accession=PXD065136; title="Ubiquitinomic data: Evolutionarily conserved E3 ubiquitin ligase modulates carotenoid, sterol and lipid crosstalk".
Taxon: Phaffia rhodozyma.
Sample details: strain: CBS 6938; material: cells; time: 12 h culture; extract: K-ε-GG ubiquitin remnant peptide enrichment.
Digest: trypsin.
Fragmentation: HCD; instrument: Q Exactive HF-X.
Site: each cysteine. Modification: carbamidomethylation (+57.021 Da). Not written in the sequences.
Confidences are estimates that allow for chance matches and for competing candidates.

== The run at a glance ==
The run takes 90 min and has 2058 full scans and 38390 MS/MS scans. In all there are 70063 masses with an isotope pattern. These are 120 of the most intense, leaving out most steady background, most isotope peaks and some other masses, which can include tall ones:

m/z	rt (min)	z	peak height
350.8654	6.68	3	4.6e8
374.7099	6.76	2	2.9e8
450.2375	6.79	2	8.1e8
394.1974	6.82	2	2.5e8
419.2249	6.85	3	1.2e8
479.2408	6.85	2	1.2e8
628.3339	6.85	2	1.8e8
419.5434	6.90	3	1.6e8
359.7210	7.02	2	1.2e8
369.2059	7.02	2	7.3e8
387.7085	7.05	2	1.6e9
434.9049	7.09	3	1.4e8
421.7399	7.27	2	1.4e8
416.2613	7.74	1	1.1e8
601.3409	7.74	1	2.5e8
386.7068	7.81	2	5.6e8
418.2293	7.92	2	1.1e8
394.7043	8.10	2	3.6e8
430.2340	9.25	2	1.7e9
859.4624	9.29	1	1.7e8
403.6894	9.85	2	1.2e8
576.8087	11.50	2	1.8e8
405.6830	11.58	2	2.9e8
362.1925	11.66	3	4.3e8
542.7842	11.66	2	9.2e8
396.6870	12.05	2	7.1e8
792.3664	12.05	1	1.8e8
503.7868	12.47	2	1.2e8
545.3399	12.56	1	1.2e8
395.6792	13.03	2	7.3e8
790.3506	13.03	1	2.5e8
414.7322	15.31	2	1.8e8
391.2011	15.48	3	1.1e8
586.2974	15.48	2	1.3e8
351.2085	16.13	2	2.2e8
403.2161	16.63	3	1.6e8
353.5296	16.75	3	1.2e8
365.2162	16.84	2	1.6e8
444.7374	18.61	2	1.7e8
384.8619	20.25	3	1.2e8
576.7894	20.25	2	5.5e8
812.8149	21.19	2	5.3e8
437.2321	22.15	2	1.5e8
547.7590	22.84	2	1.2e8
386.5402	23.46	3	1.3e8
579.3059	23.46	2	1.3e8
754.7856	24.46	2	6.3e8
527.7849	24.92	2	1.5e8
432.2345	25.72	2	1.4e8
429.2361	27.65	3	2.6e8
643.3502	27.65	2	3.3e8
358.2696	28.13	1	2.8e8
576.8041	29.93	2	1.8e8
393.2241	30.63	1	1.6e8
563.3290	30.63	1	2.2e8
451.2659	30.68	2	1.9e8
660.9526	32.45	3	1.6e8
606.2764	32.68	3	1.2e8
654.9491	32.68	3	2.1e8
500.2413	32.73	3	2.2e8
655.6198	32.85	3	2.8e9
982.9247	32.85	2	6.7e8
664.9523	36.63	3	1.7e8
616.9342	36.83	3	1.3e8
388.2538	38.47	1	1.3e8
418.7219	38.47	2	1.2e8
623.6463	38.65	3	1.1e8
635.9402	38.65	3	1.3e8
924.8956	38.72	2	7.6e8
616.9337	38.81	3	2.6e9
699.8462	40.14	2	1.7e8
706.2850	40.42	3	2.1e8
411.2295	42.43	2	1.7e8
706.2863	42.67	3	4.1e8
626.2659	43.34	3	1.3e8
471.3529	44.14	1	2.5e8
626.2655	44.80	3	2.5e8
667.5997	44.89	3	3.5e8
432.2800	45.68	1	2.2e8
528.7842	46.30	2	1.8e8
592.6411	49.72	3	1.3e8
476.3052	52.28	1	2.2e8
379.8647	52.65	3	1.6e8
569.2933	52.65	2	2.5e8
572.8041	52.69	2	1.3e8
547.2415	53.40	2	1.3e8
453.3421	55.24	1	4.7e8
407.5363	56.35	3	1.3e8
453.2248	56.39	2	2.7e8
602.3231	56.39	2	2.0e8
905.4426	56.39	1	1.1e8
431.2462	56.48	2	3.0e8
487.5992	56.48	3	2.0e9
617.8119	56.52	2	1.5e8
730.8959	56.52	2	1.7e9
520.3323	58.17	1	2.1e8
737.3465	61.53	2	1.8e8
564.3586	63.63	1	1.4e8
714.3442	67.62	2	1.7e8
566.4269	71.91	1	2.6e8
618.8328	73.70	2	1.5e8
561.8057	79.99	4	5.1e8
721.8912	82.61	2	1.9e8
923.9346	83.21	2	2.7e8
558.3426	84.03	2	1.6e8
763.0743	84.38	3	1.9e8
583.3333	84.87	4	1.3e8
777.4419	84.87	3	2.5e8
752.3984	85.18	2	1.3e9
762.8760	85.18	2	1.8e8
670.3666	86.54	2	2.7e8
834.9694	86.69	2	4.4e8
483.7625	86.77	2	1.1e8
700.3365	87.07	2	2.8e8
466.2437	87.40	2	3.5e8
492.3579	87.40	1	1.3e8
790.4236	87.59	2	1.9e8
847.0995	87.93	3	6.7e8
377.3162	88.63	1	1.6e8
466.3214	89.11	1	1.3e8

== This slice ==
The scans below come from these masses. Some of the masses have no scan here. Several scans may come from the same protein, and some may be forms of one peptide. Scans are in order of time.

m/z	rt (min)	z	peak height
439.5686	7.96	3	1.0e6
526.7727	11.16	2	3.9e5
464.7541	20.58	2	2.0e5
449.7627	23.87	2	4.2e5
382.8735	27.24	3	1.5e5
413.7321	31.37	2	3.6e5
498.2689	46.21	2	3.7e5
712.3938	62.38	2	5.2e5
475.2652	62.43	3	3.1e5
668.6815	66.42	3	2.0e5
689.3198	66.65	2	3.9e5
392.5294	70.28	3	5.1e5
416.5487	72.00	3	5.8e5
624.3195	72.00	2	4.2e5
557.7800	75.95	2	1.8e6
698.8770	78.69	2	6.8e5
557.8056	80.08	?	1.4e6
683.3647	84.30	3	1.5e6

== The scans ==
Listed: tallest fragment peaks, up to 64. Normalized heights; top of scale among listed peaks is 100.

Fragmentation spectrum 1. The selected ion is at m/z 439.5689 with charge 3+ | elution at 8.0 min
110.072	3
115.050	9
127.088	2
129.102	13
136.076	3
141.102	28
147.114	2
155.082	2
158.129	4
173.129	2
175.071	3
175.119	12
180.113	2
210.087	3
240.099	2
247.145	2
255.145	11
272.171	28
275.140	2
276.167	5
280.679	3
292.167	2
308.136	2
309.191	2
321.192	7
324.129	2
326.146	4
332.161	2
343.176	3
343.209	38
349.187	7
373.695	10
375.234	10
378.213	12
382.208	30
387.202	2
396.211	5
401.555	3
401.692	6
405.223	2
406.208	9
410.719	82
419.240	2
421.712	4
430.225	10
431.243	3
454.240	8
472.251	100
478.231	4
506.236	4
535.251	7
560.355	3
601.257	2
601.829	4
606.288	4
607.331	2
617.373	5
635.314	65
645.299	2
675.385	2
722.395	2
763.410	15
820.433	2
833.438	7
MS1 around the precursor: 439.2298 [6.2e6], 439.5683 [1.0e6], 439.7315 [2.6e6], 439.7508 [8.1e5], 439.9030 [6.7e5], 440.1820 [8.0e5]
Peptide matches: unidentified

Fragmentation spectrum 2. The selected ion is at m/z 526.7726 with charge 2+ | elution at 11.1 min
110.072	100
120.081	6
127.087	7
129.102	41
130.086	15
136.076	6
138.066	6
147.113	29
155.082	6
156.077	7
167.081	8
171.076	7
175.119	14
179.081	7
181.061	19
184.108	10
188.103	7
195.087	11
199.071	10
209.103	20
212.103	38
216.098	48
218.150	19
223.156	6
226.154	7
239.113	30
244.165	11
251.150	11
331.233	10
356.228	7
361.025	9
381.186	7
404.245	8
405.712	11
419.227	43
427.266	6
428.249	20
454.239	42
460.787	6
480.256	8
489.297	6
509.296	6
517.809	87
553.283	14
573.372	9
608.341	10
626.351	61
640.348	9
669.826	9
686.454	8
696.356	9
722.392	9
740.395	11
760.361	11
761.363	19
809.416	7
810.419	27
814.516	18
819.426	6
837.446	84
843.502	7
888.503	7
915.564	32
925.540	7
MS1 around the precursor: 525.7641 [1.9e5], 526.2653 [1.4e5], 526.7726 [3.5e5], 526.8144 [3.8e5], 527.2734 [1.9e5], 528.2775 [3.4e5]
Peptide matches:
  SQPNPTPSPK (99%)
Peaks accounted for: 147.113 = y1 | 244.165 = y2 | 428.249 = y4 | 626.351 = y6 | 740.395 = y7 | 837.446 = y8 | 419.227 = y8(2+) | 216.098 = b2 | 129.102 = y1-H2O | 130.086 = y1-NH3 | 226.154 = y2-H2O | 608.341 = y6-H2O | 199.071 = b2-NH3 | 188.103 = a2

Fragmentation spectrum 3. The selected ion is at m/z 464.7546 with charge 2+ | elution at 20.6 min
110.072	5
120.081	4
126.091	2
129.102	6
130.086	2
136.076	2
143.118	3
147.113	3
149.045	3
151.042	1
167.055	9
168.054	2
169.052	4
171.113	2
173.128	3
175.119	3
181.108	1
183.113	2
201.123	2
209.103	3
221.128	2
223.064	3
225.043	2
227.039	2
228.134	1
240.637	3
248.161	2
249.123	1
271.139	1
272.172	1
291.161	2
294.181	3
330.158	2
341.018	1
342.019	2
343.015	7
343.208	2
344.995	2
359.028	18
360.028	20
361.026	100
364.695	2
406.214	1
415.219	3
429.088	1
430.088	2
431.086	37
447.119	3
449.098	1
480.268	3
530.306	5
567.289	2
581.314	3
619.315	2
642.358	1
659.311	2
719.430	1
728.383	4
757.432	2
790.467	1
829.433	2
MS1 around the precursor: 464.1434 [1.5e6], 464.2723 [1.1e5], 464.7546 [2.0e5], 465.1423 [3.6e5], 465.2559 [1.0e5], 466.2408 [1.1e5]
Peptide matches:
  VTFTHAPR (90%)
Peaks accounted for: 175.119 = y1 | 272.172 = y2 | 343.208 = y3 | 480.268 = y4 | 240.637 = y4(2+) | 581.314 = y5 | 291.161 = y5(2+) | 728.383 = y6 | 364.695 = y6(2+) | 829.433 = y7 | 415.219 = y7(2+) | 201.123 = b2 | 406.214 = y7-H2O(2+) | 183.113 = b2-H2O | 173.128 = a2 | 110.072 = Imm-H | 120.081 = Imm-F

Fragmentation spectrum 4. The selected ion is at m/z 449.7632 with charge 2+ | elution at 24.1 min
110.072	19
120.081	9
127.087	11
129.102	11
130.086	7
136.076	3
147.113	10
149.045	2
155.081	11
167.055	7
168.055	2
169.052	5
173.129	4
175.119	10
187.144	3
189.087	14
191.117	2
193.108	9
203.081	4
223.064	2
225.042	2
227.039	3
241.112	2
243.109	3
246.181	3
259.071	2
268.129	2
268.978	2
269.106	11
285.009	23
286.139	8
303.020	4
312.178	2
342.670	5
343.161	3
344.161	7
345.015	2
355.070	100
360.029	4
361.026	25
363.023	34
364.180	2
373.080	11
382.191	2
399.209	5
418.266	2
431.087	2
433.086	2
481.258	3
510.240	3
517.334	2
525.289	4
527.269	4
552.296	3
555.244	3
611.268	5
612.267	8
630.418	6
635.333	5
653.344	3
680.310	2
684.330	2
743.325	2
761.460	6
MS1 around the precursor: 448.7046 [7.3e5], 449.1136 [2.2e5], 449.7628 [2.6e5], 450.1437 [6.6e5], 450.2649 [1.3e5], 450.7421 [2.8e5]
Peptide matches:
  HMLVATVK (99%)
Peaks accounted for: 147.113 = y1 | 246.181 = y2 | 418.266 = y4 | 517.334 = y5 | 630.418 = y6 | 761.460 = y7 | 269.106 = b2 | 382.191 = b3 | 481.258 = b4 | 552.296 = b5 | 653.344 = b6 | 129.102 = y1-H2O | 130.086 = y1-NH3 | 364.180 = b3-H2O | 635.333 = b6-H2O | 241.112 = a2 | 110.072 = Imm-H

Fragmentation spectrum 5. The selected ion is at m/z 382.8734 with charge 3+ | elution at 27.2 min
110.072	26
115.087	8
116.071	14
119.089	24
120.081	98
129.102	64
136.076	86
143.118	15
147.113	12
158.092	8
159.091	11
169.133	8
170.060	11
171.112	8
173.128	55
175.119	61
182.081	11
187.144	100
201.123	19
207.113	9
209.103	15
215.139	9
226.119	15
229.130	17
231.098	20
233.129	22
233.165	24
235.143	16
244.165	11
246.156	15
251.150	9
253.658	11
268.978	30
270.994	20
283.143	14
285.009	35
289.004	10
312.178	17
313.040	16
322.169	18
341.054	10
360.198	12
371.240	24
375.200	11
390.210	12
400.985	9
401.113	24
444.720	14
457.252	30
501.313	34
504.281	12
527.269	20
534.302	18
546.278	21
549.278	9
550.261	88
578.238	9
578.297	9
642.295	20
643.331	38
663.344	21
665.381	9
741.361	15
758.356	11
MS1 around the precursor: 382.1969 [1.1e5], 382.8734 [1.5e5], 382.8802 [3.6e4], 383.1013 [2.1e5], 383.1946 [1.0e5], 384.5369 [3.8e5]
Peptide matches:
  FLKDPYAHR (99%)
Peaks accounted for: 175.119 = y1 | 312.178 = y2 | 546.278 = y4 | 643.331 = y5 | 322.169 = y5(2+) | 758.356 = y6 | 504.281 = b4 | 158.092 = y1-NH3 | 371.240 = b3-H2O | 233.165 = a2 | 110.072 = Imm-H | 120.081 = Imm-F | 136.076 = Imm-Y

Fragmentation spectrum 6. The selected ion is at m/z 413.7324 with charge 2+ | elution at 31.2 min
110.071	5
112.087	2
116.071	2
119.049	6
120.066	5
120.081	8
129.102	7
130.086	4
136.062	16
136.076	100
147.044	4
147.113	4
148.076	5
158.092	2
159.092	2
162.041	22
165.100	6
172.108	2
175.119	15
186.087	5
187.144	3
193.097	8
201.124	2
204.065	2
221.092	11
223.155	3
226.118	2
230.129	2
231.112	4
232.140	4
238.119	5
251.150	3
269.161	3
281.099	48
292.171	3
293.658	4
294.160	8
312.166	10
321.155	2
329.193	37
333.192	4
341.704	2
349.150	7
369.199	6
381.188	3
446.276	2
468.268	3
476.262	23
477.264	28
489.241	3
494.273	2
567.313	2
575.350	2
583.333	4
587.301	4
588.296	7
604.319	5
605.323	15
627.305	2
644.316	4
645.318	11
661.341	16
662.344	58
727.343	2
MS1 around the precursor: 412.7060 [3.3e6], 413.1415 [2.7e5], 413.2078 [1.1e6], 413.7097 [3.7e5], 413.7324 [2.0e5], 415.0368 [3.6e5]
Peptide matches: no peptide assigned
Some peaks fit a peptide that may have been co-isolated: YGQFPGR (2+), giving 175.119 = y1 | 221.092 = b2 | 232.140 = y2 | 329.193 = y3 | 349.150 = b3 | 476.262 = y4 | 604.319 = y5 | 661.341 = y6

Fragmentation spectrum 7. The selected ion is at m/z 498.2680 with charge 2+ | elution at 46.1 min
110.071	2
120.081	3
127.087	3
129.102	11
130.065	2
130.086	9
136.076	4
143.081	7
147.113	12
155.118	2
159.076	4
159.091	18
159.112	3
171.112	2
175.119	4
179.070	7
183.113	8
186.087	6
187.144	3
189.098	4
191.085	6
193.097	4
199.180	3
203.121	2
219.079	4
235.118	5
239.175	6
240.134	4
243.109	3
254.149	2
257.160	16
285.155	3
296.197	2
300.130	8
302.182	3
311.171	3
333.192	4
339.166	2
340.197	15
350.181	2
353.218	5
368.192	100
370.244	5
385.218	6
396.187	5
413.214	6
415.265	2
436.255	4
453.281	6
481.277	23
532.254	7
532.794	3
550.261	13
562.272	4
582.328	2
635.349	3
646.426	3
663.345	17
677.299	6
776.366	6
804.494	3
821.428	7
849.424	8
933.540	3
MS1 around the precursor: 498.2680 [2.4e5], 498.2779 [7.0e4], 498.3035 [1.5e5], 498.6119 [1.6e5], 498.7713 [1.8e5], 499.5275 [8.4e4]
Peptide matches:
  TRYELWK (85%)
Peaks accounted for: 147.113 = y1 | 333.192 = y2 | 550.261 = b4 | 663.345 = b5 | 849.424 = b6 | 129.102 = y1-H2O | 130.086 = y1-NH3 | 532.254 = b4-H2O | 635.349 = a5 | 821.428 = a6 | 136.076 = Imm-Y | 159.091 = Imm-W

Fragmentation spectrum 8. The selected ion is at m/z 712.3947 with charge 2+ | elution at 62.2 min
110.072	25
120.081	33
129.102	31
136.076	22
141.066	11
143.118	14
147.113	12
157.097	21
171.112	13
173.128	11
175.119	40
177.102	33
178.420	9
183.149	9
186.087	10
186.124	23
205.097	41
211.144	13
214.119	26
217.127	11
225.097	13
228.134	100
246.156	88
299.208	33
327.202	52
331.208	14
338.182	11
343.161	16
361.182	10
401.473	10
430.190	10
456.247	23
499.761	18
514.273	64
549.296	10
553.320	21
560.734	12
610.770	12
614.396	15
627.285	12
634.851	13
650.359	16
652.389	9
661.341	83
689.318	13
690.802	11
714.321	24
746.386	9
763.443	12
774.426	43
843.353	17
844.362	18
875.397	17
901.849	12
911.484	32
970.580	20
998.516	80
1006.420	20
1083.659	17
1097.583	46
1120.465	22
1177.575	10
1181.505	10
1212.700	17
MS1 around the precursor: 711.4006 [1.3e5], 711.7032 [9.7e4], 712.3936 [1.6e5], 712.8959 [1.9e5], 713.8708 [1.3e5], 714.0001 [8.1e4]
Peptide matches:
  GVAVVSHIFPGGQR (99%)
Peaks accounted for: 175.119 = y1 | 514.273 = y5 | 661.341 = y6 | 774.426 = y7 | 911.484 = y8 | 456.247 = y8(2+) | 998.516 = y9 | 499.761 = y9(2+) | 1097.583 = y10 | 549.296 = y10(2+) | 157.097 = b2 | 228.134 = b3 | 327.202 = b4 | 650.359 = b7 | 763.443 = b8 | 129.102 = a2 | 299.208 = a4 | 143.118 = int VA-CO | 171.112 = int VA | 186.087 = int GQ | 225.097 = int SH | 338.182 = int SHI | 110.072 = Imm-H | 120.081 = Imm-F

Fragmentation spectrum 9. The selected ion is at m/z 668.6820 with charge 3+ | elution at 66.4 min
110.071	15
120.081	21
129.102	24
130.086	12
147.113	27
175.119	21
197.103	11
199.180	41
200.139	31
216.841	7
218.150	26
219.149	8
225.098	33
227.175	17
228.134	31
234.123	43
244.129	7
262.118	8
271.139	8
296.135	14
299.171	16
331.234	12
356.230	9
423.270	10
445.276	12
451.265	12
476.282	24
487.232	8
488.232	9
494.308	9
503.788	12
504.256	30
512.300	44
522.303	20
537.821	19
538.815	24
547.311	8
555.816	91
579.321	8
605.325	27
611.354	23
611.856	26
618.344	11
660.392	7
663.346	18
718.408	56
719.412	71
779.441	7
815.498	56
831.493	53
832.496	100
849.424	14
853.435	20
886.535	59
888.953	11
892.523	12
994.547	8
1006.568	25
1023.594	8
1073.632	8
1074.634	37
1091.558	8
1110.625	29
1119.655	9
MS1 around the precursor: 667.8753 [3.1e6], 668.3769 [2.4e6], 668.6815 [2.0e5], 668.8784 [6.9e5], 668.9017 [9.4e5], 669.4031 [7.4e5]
Peptide matches:
  NLAPYGSEEATLSEGPLKK (60%)
Peaks accounted for: 147.113 = y1 | 522.303 = y10(2+) | 853.435 = y16(2+) | 888.953 = y17(2+) | 228.134 = b2 | 299.171 = b3 | 129.102 = y1-H2O | 130.086 = y1-NH3 | 200.139 = a2

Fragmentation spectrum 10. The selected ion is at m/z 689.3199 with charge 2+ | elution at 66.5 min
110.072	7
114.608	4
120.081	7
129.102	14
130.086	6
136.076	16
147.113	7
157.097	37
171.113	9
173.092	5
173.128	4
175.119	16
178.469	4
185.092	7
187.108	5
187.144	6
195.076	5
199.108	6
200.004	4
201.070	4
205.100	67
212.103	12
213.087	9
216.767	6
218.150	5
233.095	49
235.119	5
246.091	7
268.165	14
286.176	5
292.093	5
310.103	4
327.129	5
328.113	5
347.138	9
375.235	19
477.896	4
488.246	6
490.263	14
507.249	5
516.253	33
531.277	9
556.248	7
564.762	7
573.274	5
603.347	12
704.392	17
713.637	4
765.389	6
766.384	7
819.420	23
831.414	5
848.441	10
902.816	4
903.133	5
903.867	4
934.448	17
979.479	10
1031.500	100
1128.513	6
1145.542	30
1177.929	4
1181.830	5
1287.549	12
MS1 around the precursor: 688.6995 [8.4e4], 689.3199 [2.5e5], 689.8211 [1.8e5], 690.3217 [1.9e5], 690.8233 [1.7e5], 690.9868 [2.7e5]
Peptide matches:
  TMNPDDTLDSLR (99%)
Peaks accounted for: 175.119 = y1 | 375.235 = y3 | 490.263 = y4 | 603.347 = y5 | 704.392 = y6 | 819.420 = y7 | 934.448 = y8 | 1031.500 = y9 | 516.253 = y9(2+) | 1145.542 = y10 | 573.274 = y10(2+) | 233.095 = b2 | 347.138 = b3 | 507.249 = y9-H2O(2+) | 1128.513 = y10-NH3 | 564.762 = y10-NH3(2+) | 205.100 = a2 | 185.092 = int PD-CO | 212.103 = int NP | 213.087 = int PD | 246.091 = int MN | 327.129 = int NPD | 328.113 = int PDD

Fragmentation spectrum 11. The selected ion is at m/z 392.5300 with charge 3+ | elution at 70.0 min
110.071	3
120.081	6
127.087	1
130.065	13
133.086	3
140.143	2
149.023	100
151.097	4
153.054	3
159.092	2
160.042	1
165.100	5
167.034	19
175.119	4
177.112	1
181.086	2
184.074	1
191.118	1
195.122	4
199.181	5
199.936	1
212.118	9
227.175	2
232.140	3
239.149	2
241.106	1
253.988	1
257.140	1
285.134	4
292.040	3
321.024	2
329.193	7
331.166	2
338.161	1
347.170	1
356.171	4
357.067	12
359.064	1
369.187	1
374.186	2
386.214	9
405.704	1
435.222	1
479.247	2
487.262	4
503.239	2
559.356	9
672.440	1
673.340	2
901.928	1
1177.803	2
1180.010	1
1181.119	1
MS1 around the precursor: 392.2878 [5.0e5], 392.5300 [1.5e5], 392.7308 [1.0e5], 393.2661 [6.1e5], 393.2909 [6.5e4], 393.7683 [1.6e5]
Peptide matches:
  AFHFWTGPGR (99%)
Peaks accounted for: 175.119 = y1 | 232.140 = y2 | 329.193 = y3 | 165.100 = y3(2+) | 386.214 = y4 | 487.262 = y5 | 673.340 = y6 | 356.171 = b3 | 503.239 = b4 | 369.187 = y4-NH3 | 338.161 = b3-H2O | 191.118 = a2 | 110.071 = Imm-H | 120.081 = Imm-F | 159.092 = Imm-W

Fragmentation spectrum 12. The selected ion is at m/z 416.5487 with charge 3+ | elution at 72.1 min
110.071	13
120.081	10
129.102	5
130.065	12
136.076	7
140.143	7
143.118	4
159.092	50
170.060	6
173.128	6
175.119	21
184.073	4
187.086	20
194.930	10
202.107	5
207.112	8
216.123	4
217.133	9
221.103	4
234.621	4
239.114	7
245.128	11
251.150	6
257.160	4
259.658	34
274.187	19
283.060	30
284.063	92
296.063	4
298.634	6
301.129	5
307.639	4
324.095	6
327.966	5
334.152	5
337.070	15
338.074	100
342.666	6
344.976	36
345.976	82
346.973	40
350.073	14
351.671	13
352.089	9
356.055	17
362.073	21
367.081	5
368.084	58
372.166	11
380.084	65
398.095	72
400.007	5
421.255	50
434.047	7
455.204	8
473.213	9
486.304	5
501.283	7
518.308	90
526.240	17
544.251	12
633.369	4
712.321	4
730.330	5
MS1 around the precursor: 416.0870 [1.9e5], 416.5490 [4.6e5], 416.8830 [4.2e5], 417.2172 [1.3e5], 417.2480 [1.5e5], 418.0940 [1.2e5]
Peptide matches:
  AYHTAWPFVR (99%)
Peaks accounted for: 175.119 = y1 | 274.187 = y2 | 421.255 = y3 | 518.308 = y4 | 259.658 = y4(2+) | 372.166 = b3 | 473.213 = b4 | 544.251 = b5 | 730.330 = b6 | 257.160 = y2-NH3 | 501.283 = y4-NH3 | 455.204 = b4-H2O | 526.240 = b5-H2O | 712.321 = b6-H2O | 207.112 = a2 | 110.071 = Imm-H | 120.081 = Imm-F | 136.076 = Imm-Y | 159.092 = Imm-W

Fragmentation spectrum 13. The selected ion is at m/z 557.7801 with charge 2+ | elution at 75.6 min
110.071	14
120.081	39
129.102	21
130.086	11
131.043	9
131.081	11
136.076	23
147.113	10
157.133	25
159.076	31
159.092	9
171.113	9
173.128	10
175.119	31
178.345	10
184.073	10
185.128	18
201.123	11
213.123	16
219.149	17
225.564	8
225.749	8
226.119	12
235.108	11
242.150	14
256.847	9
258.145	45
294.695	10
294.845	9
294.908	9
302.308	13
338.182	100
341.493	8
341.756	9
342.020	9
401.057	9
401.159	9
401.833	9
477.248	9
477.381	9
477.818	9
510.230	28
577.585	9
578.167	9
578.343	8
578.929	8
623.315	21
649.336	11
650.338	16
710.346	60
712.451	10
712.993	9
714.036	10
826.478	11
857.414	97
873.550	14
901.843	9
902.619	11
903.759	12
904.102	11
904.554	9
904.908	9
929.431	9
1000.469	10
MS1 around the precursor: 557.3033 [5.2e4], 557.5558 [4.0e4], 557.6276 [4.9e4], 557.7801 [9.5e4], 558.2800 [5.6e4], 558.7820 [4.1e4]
Peptide matches:
  TGVFSLGDYR (99%)
Peaks accounted for: 175.119 = y1 | 338.182 = y2 | 510.230 = y4 | 623.315 = y5 | 710.346 = y6 | 857.414 = y7 | 159.076 = b2 | 258.145 = b3 | 131.081 = a2 | 171.113 = int LG | 173.128 = int SL-CO | 201.123 = int SL | 235.108 = int FS | 120.081 = Imm-F | 136.076 = Imm-Y

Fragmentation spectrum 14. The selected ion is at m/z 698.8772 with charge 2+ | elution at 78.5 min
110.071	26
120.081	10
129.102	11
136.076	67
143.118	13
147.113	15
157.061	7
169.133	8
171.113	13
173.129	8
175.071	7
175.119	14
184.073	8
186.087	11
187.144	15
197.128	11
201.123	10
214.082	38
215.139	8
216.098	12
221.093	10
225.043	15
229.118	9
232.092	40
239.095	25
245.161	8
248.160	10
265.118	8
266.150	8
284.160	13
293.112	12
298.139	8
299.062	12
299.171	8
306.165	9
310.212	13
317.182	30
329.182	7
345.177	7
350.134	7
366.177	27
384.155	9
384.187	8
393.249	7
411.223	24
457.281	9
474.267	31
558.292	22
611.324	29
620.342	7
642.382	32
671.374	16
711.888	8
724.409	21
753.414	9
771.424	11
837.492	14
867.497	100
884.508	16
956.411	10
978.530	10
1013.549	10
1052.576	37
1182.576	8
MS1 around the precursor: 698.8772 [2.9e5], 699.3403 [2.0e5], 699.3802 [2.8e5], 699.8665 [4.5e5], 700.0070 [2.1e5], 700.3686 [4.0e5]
Peptide matches:
  SSGLGQPVLFYTK (99%)
Peaks accounted for: 147.113 = y1 | 248.160 = y2 | 411.223 = y3 | 558.292 = y4 | 671.374 = y5 | 867.497 = y7 | 1052.576 = y9 | 175.071 = b2 | 232.092 = b3 | 345.177 = b4 | 129.102 = y1-H2O | 753.414 = y6-NH3 | 978.530 = y8-NH3 | 157.061 = b2-H2O | 214.082 = b3-H2O | 384.187 = b5-H2O | 317.182 = a4 | 143.118 = int GL-CO | 169.133 = int PV-CO | 171.113 = int GL | 186.087 = int GQ | 197.128 = int PV | 265.118 = int YT | 299.171 = int LGQ | 310.212 = int PVL | 457.281 = int PVLF | 620.342 = int PVLFY | 120.081 = Imm-F | 136.076 = Imm-Y

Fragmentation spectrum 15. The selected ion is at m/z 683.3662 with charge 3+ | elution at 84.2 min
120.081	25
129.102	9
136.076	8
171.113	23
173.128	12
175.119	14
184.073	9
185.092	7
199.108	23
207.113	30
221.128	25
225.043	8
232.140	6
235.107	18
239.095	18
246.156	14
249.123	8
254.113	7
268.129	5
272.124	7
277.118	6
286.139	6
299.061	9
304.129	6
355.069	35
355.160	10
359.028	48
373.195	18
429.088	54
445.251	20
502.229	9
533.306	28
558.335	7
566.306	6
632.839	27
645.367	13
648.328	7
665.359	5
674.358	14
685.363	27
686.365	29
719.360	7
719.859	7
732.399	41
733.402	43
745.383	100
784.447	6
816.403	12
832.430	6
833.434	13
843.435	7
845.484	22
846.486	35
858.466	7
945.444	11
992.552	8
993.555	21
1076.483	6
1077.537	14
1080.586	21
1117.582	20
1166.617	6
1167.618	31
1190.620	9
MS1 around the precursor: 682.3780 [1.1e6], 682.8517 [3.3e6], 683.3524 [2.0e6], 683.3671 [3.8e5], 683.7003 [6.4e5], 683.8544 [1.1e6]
Peptide matches:
  SFFENKPLNIIPDSAVTR (90%)
Peaks accounted for: 175.119 = y1 | 533.306 = y5 | 648.328 = y6 | 745.383 = y7 | 373.195 = y7(2+) | 858.466 = y8 | 235.107 = b2 | 1077.537 = b9 | 1190.620 = b10 | 207.113 = a2 | 120.081 = Imm-F

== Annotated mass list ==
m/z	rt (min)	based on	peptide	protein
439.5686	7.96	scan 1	unknown	-
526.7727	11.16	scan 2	SQPNPTPSPK	Crossover junction endonuclease MUS81 (A0A0F7SL44)
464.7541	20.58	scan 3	VTFTHAPR	Uncharacterized conserved protein (A0A0F7SJP6)
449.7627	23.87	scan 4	HMLVATVK	Crossover junction endonuclease MUS81 (A0A0F7SL44)
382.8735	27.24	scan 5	FLKDPYAHR	Cytoplasm protein (A0A0F7SK04)
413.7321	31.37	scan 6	unknown	-
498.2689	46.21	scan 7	TRYELWK	Cytoplasm protein (A0A0F7SK04)
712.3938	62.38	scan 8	GVAVVSHIFPGGQR	Cytoplasm protein (A0A0F7SK04)
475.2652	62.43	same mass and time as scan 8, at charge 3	GVAVVSHIFPGGQR	Cytoplasm protein (A0A0F7SK04)
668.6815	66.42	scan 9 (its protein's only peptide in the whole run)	NLAPYGSEEATLSEGPLKK (uncertain)	MnSOD, if the peptide is right (rests on one peptide)
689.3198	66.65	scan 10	TMNPDDTLDSLR	Crossover junction endonuclease MUS81 (A0A0F7SL44)
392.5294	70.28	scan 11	AFHFWTGPGR	Cytoplasm protein (A0A0F7SK04)
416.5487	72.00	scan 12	AYHTAWPFVR	Cytoplasm protein (A0A0F7SK04)
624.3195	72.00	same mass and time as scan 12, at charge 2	AYHTAWPFVR	Cytoplasm protein (A0A0F7SK04)
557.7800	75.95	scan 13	TGVFSLGDYR	Cytoplasm protein (A0A0F7SK04)
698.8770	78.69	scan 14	SSGLGQPVLFYTK	Uncharacterized conserved protein (A0A0F7SJP6)
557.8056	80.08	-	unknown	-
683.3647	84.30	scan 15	SFFENKPLNIIPDSAVTR	Crossover junction endonuclease MUS81 (A0A0F7SL44)

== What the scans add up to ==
- Scans 2, 4, 10 and 15: 4 peptides of Crossover junction endonuclease MUS81 (A0A0F7SL44, Phaffia rhodozyma). These scans cover residues 211-222, 230-247, 341-350 and 383-390 of its 416 residues.
- Scans 3 and 14: 2 peptides of Uncharacterized conserved protein (A0A0F7SJP6, Phaffia rhodozyma). These scans cover residues 292-304 and 401-408 of its 453 residues.
- Scans 5, 7, 8, 11, 12 and 13: 6 peptides of Cytoplasm protein (A0A0F7SK04, Phaffia rhodozyma). These scans cover residues 49-58, 120-126, 300-309, 347-355, 431-440 and 461-474 of its 518 residues.